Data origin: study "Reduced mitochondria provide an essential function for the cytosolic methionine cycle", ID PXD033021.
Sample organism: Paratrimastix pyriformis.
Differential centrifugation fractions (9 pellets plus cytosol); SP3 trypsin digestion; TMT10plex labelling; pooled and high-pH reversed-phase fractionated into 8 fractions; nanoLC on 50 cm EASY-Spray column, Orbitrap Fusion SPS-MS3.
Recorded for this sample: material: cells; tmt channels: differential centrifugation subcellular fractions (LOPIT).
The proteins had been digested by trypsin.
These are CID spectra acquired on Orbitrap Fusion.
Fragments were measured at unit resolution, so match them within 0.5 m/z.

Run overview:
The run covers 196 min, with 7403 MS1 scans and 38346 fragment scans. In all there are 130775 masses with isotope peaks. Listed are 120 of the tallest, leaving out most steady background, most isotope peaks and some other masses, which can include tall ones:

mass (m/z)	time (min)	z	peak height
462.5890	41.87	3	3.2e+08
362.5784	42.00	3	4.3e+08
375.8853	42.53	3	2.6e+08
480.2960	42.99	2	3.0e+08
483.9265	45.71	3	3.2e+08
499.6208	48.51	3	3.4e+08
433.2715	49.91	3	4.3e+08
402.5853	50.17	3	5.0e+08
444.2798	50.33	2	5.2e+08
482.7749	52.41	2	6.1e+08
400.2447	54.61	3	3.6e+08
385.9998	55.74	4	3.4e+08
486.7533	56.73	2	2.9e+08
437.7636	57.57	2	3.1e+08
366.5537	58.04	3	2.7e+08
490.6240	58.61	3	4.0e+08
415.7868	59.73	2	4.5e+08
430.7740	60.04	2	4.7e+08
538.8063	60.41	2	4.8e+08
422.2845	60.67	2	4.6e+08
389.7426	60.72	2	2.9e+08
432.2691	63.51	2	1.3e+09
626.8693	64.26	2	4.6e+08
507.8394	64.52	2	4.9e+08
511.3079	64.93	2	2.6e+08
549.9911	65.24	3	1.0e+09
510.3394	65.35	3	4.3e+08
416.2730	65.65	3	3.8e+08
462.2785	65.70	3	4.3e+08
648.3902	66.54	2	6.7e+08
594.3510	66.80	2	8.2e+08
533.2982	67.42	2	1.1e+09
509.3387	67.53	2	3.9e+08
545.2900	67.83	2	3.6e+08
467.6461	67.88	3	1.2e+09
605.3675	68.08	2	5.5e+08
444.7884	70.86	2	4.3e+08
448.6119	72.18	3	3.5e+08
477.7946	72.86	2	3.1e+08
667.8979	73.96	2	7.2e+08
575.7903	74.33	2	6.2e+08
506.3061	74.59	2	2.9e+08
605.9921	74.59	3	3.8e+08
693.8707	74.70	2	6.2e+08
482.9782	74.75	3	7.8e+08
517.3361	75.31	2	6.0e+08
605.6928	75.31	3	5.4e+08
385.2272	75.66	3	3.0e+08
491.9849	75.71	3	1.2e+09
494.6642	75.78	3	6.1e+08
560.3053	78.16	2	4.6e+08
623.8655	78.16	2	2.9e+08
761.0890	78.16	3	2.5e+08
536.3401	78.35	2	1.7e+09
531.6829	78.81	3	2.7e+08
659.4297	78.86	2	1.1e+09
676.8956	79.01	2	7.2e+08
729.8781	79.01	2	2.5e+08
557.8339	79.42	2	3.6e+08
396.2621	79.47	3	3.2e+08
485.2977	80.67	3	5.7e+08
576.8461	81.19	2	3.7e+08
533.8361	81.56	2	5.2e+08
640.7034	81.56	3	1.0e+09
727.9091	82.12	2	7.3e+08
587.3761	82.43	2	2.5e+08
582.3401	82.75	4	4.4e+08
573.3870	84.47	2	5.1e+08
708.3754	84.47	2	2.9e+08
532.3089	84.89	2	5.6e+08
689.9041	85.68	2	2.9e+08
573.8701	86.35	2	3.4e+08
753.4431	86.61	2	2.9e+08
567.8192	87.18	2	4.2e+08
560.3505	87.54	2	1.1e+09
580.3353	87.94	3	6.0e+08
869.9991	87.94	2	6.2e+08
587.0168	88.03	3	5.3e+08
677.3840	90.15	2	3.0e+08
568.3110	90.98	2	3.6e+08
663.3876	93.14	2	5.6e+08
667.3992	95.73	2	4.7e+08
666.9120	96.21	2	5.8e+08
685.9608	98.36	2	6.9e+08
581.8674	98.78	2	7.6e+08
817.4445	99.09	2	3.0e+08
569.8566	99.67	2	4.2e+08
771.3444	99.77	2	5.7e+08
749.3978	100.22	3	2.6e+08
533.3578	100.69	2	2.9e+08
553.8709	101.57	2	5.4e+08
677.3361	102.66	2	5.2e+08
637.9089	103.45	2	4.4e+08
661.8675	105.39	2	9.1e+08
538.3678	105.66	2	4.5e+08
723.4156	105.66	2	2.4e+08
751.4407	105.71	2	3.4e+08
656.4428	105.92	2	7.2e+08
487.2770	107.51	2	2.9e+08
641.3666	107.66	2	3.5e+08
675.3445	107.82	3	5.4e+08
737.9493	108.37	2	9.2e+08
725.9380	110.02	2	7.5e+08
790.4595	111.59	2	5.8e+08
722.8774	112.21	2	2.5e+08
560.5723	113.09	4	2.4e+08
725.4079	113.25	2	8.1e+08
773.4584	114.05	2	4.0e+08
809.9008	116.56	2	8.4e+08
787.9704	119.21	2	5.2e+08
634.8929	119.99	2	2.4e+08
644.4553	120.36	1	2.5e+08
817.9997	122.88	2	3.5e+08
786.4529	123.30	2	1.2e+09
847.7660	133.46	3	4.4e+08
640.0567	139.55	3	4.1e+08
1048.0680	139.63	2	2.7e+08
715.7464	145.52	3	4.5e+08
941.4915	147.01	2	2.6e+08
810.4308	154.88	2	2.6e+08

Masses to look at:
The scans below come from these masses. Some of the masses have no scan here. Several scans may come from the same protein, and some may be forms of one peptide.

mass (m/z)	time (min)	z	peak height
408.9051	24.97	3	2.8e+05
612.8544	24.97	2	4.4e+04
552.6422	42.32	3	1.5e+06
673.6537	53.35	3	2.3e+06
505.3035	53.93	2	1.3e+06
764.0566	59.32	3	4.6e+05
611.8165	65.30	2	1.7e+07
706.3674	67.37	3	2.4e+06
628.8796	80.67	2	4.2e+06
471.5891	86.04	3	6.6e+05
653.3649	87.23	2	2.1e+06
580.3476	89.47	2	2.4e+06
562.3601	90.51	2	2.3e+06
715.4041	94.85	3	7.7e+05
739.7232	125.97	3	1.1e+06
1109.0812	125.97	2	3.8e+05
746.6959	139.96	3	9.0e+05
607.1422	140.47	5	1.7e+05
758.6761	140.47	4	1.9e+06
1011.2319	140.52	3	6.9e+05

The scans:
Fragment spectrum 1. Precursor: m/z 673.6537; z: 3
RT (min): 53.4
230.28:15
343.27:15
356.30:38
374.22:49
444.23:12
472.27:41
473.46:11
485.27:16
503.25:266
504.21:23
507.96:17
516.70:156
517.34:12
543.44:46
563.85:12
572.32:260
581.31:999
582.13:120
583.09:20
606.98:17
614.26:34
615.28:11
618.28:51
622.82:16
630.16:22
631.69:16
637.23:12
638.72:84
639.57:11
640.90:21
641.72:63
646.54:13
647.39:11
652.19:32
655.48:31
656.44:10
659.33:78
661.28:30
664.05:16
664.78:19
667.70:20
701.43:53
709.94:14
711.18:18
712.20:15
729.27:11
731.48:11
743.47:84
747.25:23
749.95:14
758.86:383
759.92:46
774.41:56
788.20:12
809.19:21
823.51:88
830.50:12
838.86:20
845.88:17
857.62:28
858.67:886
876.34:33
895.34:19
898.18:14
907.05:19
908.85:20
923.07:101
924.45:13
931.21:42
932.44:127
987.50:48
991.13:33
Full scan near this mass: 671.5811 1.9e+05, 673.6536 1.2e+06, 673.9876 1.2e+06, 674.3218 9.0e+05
Putative peptide: [+229.1629]-LEAAEDEREEDEAQR (0.99)
Explained peaks: 374.22 y3 | 503.25 y4 | 618.28 y5 | 747.25 y6 | 876.34 y7 | 581.31 y9++ | 638.72 y10++ | 774.41 y13++ | 838.86 y14++ | 472.27 b2 | 543.44 b3 | 614.26 b4 | 743.47 b5 | 987.50 b7 | 701.43 b10++ | 758.86 b11++ | 823.51 b12++ | 858.67 b13++ | 923.07 b14++ | 356.30 y3-H2O | 516.70 y8++ or y13+++ | 572.32 b8++ or y9-H2O++ | 473.46 b2 isotope | 504.21 y4 isotope | 615.28 b4 isotope

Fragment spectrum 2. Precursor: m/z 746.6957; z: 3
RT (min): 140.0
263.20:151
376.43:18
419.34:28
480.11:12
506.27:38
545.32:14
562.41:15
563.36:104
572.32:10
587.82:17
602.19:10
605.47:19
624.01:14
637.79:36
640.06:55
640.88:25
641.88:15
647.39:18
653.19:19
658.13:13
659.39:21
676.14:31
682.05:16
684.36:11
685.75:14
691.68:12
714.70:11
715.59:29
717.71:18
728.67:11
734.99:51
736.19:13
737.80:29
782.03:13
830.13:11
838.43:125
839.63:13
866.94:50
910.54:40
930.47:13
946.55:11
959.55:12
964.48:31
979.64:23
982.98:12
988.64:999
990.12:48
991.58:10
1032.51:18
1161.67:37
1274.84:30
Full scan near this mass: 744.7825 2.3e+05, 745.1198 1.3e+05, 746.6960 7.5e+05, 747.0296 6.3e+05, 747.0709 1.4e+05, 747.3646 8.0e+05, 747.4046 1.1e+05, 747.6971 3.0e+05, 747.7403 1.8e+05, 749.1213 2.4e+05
Putative peptide: [+229.1629]-DWALDESDIC[+57.0215]QLGSRPF (0.99)
Explained peaks: 263.20 y2 | 419.34 y3 | 506.27 y4 | 563.36 y5 | 964.48 y8 | 715.59 b4 | 1161.67 b8 | 1274.84 b9 | 637.79 b9++ | 838.43 b12++ | 866.94 b13++ | 910.54 b14++ | 988.64 b15++ | 659.39 y6-NH3 | 979.64 b15-H2O++

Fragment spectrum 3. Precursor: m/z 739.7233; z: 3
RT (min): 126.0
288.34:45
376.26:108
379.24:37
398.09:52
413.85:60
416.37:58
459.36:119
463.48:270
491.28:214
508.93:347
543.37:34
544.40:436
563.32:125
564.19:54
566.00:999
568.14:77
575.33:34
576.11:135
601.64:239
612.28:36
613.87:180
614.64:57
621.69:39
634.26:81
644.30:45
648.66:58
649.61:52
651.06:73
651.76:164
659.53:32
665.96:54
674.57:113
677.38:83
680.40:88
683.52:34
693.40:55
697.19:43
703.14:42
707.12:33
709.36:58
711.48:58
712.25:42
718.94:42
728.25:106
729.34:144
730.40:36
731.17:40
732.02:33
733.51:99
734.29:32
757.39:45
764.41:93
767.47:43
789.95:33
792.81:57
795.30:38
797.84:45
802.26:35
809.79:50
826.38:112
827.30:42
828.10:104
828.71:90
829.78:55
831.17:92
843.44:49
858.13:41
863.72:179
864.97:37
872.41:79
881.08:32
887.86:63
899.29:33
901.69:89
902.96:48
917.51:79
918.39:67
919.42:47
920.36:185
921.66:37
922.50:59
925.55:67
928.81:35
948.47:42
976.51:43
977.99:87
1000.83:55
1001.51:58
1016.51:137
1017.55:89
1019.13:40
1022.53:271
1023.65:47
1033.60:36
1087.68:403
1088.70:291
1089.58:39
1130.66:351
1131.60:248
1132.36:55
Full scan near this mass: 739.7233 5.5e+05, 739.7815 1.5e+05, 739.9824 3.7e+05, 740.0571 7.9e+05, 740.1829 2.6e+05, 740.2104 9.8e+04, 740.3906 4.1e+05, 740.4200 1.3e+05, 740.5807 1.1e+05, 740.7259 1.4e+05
Putative peptide: [+229.1629]-VADELC[+57.0215]VAPGGGEVAFQIR (0.99)
Explained peaks: 288.34 y2 | 416.37 y3 | 563.32 y4 | 634.26 y5 | 733.51 y6 | 976.51 y9 | 1033.60 y10 | 1130.66 y11 | 566.00 y11++ | 601.64 y12++ | 644.30 b4 | 757.39 b5 | 917.51 b6 | 1016.51 b7 | 1087.68 b8 | 544.40 b8++ | 828.10 b15++ | 901.69 b16++ | 564.19 y4 isotope | 1017.55 b7 isotope | 1088.70 b8 isotope | 1131.60 y11 isotope

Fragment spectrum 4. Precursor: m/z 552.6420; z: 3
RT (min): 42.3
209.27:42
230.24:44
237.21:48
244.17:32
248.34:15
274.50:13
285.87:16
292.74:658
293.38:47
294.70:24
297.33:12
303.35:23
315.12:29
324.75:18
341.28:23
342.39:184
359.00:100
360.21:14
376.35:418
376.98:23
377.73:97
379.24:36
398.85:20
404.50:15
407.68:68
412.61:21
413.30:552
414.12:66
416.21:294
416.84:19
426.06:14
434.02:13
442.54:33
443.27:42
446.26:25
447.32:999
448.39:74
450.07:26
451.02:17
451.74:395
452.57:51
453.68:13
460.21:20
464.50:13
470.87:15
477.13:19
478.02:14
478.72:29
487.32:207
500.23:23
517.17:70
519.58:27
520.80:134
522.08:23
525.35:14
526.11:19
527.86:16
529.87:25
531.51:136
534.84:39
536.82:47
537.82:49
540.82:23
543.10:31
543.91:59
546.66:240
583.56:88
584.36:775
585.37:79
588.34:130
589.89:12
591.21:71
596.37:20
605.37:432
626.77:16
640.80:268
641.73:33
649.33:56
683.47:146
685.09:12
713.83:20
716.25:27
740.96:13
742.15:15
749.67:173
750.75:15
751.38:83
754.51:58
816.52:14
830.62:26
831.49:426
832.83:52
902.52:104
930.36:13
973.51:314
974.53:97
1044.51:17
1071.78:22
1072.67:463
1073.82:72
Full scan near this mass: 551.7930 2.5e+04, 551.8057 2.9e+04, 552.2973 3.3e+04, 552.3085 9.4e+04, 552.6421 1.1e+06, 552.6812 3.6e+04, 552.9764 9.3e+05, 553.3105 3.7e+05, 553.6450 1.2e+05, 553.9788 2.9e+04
Putative peptide: [+229.1629]-ETQQDAAVHAK[+229.1629] (0.99)
Explained peaks: 376.35 y1 | 447.32 y2 | 584.36 y3 | 292.74 y3++ | 683.47 y4 | 342.39 y4++ | 754.51 y5 | 377.73 y5++ | 413.30 y6++ | 534.84 y8++ | 649.33 y10++ | 460.21 b2 | 588.34 b3 | 831.49 b5 | 416.21 b5++ | 902.52 b6 | 451.74 b6++ | 973.51 b7 | 487.32 b7++ | 1072.67 b8 | 536.82 b8++ | 605.37 b9++ | 546.66 prec-H2O+++ | 448.39 y2 isotope | 585.37 y3 isotope | 974.53 b7 isotope | 1073.82 b8 isotope

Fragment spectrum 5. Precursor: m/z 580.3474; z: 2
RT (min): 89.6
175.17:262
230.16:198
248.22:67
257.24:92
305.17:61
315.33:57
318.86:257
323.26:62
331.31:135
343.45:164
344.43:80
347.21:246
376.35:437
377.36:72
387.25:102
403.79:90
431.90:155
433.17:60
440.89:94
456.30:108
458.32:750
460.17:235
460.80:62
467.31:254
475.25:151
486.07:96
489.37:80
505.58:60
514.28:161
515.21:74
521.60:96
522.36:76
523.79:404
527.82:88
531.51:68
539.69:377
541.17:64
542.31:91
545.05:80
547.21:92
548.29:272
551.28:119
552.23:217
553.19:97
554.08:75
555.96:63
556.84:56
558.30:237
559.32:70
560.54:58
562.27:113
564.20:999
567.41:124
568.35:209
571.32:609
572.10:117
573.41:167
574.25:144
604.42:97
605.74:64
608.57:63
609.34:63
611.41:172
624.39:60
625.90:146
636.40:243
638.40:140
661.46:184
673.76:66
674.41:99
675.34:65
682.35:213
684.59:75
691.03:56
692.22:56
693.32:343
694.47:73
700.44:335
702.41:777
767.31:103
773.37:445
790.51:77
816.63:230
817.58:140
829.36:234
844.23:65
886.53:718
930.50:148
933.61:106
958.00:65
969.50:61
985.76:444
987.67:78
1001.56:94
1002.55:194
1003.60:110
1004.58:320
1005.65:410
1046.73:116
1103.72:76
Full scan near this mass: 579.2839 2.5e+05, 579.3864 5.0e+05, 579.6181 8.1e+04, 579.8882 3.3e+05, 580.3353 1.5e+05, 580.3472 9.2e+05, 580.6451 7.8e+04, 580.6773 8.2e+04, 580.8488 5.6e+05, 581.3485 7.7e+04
Putative peptide: [+229.1629]-TEIEALVR (0.99)
Explained peaks: 175.17 y1 | 387.25 y3 | 458.32 y4 | 700.44 y6 | 829.36 y7 | 331.31 b1 | 460.17 b2 | 573.41 b3 | 702.41 b4 | 773.37 b5 | 886.53 b6 | 674.41 a4 | 571.32 prec-H2O++

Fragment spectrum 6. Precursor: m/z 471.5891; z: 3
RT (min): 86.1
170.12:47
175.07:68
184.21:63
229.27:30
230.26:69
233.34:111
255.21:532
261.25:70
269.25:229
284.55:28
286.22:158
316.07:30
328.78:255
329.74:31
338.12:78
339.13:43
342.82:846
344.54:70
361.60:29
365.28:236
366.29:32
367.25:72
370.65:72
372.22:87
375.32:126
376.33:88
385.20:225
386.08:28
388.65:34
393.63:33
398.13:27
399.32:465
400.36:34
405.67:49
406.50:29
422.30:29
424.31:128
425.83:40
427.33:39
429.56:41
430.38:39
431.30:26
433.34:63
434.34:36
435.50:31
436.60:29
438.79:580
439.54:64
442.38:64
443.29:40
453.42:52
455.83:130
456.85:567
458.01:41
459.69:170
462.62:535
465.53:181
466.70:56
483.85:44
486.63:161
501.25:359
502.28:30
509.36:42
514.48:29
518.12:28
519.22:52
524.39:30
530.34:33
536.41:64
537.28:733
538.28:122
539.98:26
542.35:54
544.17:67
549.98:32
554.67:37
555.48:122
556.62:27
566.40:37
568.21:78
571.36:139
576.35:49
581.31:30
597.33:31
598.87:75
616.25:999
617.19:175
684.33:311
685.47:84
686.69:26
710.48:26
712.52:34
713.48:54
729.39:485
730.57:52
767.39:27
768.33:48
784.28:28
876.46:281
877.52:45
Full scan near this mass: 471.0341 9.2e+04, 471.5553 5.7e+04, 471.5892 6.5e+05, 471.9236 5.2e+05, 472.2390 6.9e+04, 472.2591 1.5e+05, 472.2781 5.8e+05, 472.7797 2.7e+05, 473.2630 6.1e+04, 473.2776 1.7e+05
Putative peptide: [+229.1629]-HGIFLDYYR (0.99)
Explained peaks: 175.07 y1 | 338.12 y2 | 501.25 y3 | 616.25 y4 | 729.39 y5 | 365.28 y5++ | 876.46 y6 | 438.79 y6++ | 367.25 b1 | 424.31 b2 | 537.28 b3 | 269.25 b3++ | 684.33 b4 | 342.82 b4++ | 399.32 b5++ | 456.85 b6++ | 509.36 a3 | 502.28 y3 isotope | 617.19 y4 isotope | 685.47 b4 isotope | 730.57 y5 isotope | 877.52 y6 isotope

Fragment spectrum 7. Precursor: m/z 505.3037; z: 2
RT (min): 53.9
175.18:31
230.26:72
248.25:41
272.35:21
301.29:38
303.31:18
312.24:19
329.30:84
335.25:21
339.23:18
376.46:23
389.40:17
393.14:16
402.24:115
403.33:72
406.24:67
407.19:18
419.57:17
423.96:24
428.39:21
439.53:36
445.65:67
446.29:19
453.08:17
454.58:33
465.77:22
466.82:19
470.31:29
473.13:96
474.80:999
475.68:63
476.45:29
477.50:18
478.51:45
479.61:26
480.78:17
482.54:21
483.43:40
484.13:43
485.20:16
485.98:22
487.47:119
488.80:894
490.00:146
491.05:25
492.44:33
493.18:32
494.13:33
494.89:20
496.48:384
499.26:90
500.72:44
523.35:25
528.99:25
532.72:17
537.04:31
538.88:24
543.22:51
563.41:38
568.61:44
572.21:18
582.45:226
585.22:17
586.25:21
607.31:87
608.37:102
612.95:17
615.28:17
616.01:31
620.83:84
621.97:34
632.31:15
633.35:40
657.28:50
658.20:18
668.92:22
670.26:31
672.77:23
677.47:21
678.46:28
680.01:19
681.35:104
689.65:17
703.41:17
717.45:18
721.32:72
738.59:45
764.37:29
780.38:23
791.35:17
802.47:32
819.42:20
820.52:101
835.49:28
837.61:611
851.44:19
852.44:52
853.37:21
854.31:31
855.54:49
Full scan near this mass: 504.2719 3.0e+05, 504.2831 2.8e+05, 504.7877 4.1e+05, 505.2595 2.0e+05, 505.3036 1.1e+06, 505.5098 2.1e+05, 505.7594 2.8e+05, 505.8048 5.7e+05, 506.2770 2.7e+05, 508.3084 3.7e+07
Putative peptide: not identified

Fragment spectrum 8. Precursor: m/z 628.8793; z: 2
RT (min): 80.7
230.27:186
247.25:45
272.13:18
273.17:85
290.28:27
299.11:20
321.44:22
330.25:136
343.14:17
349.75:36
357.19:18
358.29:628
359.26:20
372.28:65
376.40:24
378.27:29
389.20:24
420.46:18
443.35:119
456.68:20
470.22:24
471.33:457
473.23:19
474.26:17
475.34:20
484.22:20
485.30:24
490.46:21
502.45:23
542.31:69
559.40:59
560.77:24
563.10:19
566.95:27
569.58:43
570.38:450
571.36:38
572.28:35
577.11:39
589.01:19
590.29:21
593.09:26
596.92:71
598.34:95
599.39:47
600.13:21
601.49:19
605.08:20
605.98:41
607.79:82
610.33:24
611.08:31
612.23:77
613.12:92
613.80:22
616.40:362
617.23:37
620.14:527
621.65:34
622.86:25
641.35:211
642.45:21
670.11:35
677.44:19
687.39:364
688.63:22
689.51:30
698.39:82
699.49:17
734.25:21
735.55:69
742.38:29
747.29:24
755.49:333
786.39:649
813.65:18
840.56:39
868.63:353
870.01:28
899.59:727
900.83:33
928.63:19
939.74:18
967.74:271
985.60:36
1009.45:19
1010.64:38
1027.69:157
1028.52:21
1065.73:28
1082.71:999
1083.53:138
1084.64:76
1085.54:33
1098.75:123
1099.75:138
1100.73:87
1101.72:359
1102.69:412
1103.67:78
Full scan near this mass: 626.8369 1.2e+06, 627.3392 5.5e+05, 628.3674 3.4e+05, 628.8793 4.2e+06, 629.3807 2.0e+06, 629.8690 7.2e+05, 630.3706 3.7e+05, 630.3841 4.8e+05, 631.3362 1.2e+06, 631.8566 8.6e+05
Putative peptide: [+229.1629]-QIVAGGLVDR (0.99)
Explained peaks: 290.28 y2 | 389.20 y3 | 502.45 y4 | 559.40 y5 | 616.40 y6 | 687.39 y7 | 786.39 y8 | 899.59 y9 | 358.29 b1 | 471.33 b2 | 570.38 b3 | 641.35 b4 | 698.39 b5 | 755.49 b6 | 868.63 b7 | 967.74 b8 | 1082.71 b9 | 273.17 y2-NH3 | 372.28 y3-NH3 | 485.30 y4-NH3 | 598.34 y6-H2O | 1065.73 b9-NH3 | 330.25 a1 | 443.35 a2 | 840.56 a7 | 620.14 prec-H2O++ | 359.26 b1 isotope | 571.36 b3 isotope | 617.23 y6 isotope | 642.45 b4 isotope | 699.49 b5 isotope | 1083.53 b9 isotope

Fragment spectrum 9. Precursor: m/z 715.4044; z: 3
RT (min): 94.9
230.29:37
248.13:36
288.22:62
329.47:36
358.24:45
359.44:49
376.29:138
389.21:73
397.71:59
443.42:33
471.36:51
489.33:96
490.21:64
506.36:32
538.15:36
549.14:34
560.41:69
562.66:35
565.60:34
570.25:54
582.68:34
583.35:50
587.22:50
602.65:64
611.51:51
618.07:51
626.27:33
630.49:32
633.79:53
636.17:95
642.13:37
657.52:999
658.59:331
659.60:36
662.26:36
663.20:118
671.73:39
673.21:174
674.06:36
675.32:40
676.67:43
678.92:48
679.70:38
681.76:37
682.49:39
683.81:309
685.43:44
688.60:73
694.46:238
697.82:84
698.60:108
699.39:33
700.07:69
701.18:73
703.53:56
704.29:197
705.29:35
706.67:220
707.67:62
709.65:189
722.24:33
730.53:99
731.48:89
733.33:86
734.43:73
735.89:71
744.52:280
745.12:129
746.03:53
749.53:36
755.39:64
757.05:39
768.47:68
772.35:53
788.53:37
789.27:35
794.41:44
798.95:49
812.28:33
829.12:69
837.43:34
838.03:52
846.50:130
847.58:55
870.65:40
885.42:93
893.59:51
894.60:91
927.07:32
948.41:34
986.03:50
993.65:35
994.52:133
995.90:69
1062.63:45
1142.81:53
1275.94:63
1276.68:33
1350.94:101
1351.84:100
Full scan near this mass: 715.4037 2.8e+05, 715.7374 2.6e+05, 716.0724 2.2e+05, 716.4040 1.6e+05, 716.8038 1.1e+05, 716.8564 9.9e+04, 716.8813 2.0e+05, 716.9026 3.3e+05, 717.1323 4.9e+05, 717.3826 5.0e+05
Putative peptide: [+229.1629]-QLYVLTNC[+57.0215]EHPALK[+229.1629] (0.99)
Explained peaks: 376.29 y1 | 489.33 y2 | 560.41 y3 | 657.52 y4 | 794.41 y5 | 706.67 y10++ | 837.43 y12++ | 733.33 b4 | 846.50 b5 | 744.52 b10++ | 697.82 y10-NH3++ or y10-H2O++ | 709.65 prec-H2O+++ | 658.59 y4 isotope | 847.58 b5 isotope

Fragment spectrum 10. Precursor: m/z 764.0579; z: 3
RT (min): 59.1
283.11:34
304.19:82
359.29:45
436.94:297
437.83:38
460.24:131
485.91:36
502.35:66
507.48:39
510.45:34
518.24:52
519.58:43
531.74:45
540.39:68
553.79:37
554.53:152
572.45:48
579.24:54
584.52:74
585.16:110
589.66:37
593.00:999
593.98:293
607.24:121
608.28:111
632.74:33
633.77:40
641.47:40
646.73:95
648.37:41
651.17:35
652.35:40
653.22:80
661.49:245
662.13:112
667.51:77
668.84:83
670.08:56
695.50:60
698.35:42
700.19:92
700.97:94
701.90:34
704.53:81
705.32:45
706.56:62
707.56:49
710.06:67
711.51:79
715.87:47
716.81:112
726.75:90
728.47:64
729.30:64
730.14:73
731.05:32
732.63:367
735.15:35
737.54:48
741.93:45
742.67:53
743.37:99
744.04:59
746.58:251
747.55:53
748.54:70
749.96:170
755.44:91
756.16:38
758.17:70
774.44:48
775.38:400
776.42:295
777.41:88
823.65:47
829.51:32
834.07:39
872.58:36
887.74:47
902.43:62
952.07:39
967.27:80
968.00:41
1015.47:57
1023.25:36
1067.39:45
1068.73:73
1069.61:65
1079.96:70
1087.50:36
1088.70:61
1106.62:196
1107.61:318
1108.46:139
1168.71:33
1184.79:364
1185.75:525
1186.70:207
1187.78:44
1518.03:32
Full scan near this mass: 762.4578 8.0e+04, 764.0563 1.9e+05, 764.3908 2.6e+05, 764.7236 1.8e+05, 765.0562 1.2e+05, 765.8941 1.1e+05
Putative peptide: [+229.1629]-ETFPAPPHPGQQQQQQSR (0.99)
Explained peaks: 518.24 y4 | 774.44 y6 | 902.43 y7 | 1087.50 y9 | 1184.79 y10 | 593.00 y10++ | 661.49 y11++ | 710.06 y12++ | 359.29 b1 | 460.24 b2 | 607.24 b3 | 304.19 b3++ | 704.53 b4 | 775.38 b5 | 872.58 b6 | 436.94 b6++ | 1106.62 b8 | 700.97 y12-H2O++

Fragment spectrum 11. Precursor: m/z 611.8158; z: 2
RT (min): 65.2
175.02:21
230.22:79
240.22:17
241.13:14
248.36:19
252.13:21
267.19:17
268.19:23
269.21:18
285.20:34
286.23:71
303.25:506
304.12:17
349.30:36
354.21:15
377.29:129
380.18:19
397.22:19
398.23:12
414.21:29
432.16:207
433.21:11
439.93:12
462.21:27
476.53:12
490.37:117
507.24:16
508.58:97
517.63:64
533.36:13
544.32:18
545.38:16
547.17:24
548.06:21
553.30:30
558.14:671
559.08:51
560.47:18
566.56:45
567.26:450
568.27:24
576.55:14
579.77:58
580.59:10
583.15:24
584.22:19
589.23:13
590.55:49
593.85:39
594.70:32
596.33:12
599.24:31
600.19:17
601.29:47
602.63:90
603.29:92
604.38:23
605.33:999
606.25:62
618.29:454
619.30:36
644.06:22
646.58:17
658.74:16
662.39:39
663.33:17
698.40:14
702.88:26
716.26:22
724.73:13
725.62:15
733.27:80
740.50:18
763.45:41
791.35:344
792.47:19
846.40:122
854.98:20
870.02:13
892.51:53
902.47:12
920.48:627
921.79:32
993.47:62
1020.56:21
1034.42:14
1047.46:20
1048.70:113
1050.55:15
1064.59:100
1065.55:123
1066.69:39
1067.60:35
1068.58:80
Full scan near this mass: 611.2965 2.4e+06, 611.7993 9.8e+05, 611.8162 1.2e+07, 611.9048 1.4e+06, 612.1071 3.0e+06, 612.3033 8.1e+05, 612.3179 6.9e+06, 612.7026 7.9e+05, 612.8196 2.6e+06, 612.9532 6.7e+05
Putative peptide: [+229.1629]-FIDGEEQR (0.99)
Explained peaks: 175.02 y1 | 303.25 y2 | 432.16 y3 | 618.29 y5 | 733.27 y6 | 846.40 y7 | 377.29 b1 | 490.37 b2 | 605.33 b3 | 662.39 b4 | 791.35 b5 | 920.48 b6 | 1048.70 b7 | 285.20 y2-H2O | 286.23 y2-NH3 | 414.21 y3-H2O | 601.29 y5-NH3 | 716.26 y6-NH3 | 349.30 a1 | 763.45 a5 | 892.51 a6 | 1020.56 a7 | 602.63 prec-H2O++ | 433.21 y3 isotope | 606.25 b3 isotope | 619.30 y5 isotope | 663.33 b4 isotope | 792.47 b5 isotope

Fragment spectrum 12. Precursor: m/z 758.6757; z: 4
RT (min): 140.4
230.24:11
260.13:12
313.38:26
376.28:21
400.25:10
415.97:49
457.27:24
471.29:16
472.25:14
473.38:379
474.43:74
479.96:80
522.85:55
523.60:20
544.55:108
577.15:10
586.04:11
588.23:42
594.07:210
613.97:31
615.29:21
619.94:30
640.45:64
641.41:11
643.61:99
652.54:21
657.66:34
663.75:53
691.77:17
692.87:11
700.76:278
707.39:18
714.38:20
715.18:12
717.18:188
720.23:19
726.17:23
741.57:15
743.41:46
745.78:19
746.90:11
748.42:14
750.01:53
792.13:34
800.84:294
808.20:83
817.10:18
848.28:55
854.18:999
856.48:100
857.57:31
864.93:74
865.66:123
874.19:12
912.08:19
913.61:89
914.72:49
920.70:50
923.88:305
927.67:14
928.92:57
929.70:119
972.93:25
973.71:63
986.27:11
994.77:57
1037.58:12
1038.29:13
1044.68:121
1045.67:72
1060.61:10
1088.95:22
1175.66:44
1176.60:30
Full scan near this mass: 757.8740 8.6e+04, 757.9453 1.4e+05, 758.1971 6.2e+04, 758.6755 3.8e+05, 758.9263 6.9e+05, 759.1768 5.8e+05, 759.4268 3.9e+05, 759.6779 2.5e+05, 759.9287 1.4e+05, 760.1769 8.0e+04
Putative peptide: [+229.1629]-AVLDDIGMMQESINVVEQK[+229.1629]PK[+229.1629] (0.99)
Explained peaks: 376.28 y1 | 473.38 y2 | 415.97 y3++ | 479.96 y4++ | 544.55 y5++ | 594.07 y6++ | 700.76 y8++ | 800.84 y10++ | 994.77 y13++ | 1088.95 y15++ | 743.41 b5 | 856.48 b6 | 913.61 b7 | 1044.68 b8 | 1175.66 b9 | 652.54 b10++ | 717.18 b11++ | 923.88 b15++ | 808.20 b13-H2O++ | 643.61 y7++ or b10-H2O++ | 474.43 y2 isotope | 857.57 b6 isotope | 1045.67 b8 isotope | 1176.60 b9 isotope

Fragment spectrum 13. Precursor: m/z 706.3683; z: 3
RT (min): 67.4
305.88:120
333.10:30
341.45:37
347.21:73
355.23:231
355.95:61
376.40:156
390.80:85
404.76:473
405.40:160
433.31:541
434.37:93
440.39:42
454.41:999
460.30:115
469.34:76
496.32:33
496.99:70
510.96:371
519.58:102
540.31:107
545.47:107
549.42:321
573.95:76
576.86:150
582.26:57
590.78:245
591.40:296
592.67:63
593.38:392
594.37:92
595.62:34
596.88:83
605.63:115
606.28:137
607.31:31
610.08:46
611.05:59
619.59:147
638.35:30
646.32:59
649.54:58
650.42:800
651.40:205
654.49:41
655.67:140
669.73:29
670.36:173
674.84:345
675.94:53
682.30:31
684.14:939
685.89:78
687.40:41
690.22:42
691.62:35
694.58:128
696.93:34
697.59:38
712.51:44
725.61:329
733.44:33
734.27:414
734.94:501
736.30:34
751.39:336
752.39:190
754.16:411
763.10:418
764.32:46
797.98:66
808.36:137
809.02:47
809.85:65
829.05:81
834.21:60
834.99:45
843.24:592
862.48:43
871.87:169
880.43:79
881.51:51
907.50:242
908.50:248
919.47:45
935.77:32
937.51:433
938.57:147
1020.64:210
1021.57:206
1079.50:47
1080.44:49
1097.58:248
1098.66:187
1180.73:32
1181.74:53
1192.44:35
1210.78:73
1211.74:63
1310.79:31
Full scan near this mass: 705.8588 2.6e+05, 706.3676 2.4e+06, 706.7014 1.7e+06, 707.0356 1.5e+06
Putative peptide: [+229.1629]-EHNVVVIC[+57.0215]GETGC[+57.0215]GK[+229.1629] (0.99)
Explained peaks: 433.31 y2 | 593.38 y3 | 650.42 y4 | 751.39 y5 | 880.43 y6 | 937.51 y7 | 469.34 y7++ | 1097.58 y8 | 549.42 y8++ | 606.28 y9++ | 655.67 y10++ | 496.32 b2 | 305.88 b3++ | 355.23 b4++ | 808.36 b5 | 404.76 b5++ | 907.50 b6 | 454.41 b6++ | 1020.64 b7 | 510.96 b7++ | 1180.73 b8 | 590.78 b8++ | 619.59 b9++ | 684.14 b10++ | 734.27 b11++ | 763.10 b12++ | 843.24 b13++ | 733.44 y5-H2O | 919.47 y7-H2O | 460.30 y7-H2O++ | 1079.50 y8-H2O | 540.31 y8-H2O++ | 596.88 y9-H2O++ | 674.84 b10-H2O++ | 725.61 b11-H2O++ | 376.40 y1 or y5++ | 754.16 b12-H2O++ or y12++ | 434.37 y2 isotope | 594.37 y3 isotope | 651.40 y4 isotope | 752.39 y5 isotope | 881.51 y6 isotope | 938.57 y7 isotope | 1098.66 y8 isotope

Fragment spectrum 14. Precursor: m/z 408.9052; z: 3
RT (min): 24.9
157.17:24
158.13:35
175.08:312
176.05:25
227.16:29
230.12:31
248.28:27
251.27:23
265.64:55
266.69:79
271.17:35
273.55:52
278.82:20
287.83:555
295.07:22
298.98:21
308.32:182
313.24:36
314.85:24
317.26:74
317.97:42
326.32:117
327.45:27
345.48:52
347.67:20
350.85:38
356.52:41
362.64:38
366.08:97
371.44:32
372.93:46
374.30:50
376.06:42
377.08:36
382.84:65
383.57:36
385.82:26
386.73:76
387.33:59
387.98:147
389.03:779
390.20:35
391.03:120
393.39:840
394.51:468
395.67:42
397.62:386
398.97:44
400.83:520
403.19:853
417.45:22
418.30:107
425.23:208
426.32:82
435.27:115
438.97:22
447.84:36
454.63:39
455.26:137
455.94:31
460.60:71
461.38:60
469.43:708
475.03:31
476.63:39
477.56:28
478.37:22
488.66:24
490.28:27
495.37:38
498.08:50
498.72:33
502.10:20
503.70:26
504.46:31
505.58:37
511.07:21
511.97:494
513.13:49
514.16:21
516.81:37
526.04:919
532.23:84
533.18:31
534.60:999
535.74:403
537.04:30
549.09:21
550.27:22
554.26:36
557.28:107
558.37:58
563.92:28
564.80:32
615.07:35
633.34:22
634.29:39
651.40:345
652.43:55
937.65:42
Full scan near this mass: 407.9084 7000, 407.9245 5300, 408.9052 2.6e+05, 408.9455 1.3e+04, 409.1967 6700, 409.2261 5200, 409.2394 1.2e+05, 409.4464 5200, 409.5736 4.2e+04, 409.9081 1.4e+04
Putative peptide: [+229.1629]-STRPEHIR (0.95)
Explained peaks: 175.08 y1 | 425.23 y3 | 554.26 y4 | 651.40 y5 | 326.32 y5++ | 418.30 b2 | 287.83 b3++ | 400.83 b5++ | 469.43 b6++ | 526.04 b7++ | 557.28 b3-NH3 | 403.19 prec-H2O+++ | 426.32 y3 isotope | 652.43 y5 isotope

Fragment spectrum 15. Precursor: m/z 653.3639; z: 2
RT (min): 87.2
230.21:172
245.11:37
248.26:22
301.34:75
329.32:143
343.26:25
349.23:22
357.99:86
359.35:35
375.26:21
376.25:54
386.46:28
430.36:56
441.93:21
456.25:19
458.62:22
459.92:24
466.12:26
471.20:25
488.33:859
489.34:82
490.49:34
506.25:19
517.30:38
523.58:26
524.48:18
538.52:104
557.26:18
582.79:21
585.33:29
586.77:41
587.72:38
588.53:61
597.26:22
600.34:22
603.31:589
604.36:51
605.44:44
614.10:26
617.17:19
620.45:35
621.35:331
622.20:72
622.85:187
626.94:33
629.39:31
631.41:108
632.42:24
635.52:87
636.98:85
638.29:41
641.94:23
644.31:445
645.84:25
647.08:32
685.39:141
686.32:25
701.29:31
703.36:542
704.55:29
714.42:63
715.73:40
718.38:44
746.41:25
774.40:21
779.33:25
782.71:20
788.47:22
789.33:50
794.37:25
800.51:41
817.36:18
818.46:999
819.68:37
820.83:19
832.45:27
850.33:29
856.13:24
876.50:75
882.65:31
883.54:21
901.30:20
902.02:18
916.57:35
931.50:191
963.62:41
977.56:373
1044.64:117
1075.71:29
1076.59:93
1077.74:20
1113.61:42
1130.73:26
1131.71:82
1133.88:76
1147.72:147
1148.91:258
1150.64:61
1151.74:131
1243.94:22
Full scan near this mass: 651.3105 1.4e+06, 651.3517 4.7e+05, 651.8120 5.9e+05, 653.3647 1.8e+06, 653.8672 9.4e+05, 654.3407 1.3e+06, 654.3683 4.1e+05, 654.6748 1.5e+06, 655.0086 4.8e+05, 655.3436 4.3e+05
Putative peptide: [+229.1629]-VTSADDLLSR (0.99)
Explained peaks: 375.26 y3 | 488.33 y4 | 603.31 y5 | 718.38 y6 | 876.50 y8 | 977.56 y9 | 329.32 b1 | 430.36 b2 | 517.30 b3 | 588.53 b4 | 703.36 b5 | 818.46 b6 | 931.50 b7 | 1044.64 b8 | 1131.71 b9 | 585.33 y5-H2O | 685.39 b5-H2O | 800.51 b6-H2O | 1113.61 b9-H2O | 301.34 a1 | 644.31 prec-H2O++ | 604.36 y5 isotope | 686.32 b5-H2O isotope | 704.55 b5 isotope

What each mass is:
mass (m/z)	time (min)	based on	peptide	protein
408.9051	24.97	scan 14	[+229.1629]-STRPEHIR	Aldose reductase A (A0ABQ8UFD7)
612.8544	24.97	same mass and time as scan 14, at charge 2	[+229.1629]-STRPEHIR	Aldose reductase A (A0ABQ8UFD7)
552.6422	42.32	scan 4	[+229.1629]-ETQQDAAVHAK[+229.1629]	Syntaxin 10 L homeolog (A0ABQ8UV35)
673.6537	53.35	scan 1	[+229.1629]-LEAAEDEREEDEAQR	ATP-dependent RNA helicase DEAH13 (A0ABQ8UIW9)
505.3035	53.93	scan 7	unassigned	-
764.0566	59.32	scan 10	[+229.1629]-ETFPAPPHPGQQQQQQSR	ATP-dependent RNA helicase DEAH13 (A0ABQ8UIW9)
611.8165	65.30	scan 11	[+229.1629]-FIDGEEQR	Syntaxin 10 L homeolog (A0ABQ8UV35)
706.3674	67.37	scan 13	[+229.1629]-EHNVVVIC[+57.0215]GETGC[+57.0215]GK[+229.1629]	ATP-dependent RNA helicase DEAH13 (A0ABQ8UIW9)
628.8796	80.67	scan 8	[+229.1629]-QIVAGGLVDR	ATP-dependent RNA helicase DEAH13 (A0ABQ8UIW9)
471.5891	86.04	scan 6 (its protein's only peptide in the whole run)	[+229.1629]-HGIFLDYYR	F-box domain-containing protein (A0ABQ8UL77) (rests on one peptide)
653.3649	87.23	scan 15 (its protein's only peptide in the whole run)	[+229.1629]-VTSADDLLSR	Uncharacterized protein (A0ABQ8UGC4) (rests on one peptide)
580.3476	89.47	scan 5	[+229.1629]-TEIEALVR	ATP-dependent RNA helicase DEAH13 (A0ABQ8UIW9)
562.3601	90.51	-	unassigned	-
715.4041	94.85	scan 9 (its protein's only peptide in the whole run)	[+229.1629]-QLYVLTNC[+57.0215]EHPALK[+229.1629]	Uncharacterized protein (A0ABQ8UTB8) (rests on one peptide)
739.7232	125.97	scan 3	[+229.1629]-VADELC[+57.0215]VAPGGGEVAFQIR	ATP-dependent RNA helicase DEAH13 (A0ABQ8UIW9)
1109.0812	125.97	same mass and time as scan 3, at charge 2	[+229.1629]-VADELC[+57.0215]VAPGGGEVAFQIR	ATP-dependent RNA helicase DEAH13 (A0ABQ8UIW9)
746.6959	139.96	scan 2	[+229.1629]-DWALDESDIC[+57.0215]QLGSRPF	Aldose reductase A (A0ABQ8UFD7)
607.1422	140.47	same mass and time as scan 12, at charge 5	[+229.1629]-AVLDDIGMMQESINVVEQK[+229.1629]PK[+229.1629]	Syntaxin 10 L homeolog (A0ABQ8UV35)
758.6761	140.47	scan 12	[+229.1629]-AVLDDIGMMQESINVVEQK[+229.1629]PK[+229.1629]	Syntaxin 10 L homeolog (A0ABQ8UV35)
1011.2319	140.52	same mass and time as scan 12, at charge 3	[+229.1629]-AVLDDIGMMQESINVVEQK[+229.1629]PK[+229.1629]	Syntaxin 10 L homeolog (A0ABQ8UV35)

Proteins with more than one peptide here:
- Scans 1, 3, 5, 8, 10 and 13: 6 peptides of ATP-dependent RNA helicase DEAH13 (PAPYR_4964, A0ABQ8UIW9). These scans cover residues 174-188, 229-247, 456-463, 467-484, 656-670 and 1254-1263 of its 1332 residues.
- Scans 2 and 14: 2 peptides of Aldose reductase A (PAPYR_6371, A0ABQ8UFD7). These scans cover residues 659-666 and 673-689 of its 705 residues.
- Scans 4, 11 and 12: 3 peptides of Syntaxin 10 L homeolog (PAPYR_1045, A0ABQ8UV35). These scans cover residues 121-141, 169-179 and 216-223 of its 306 residues.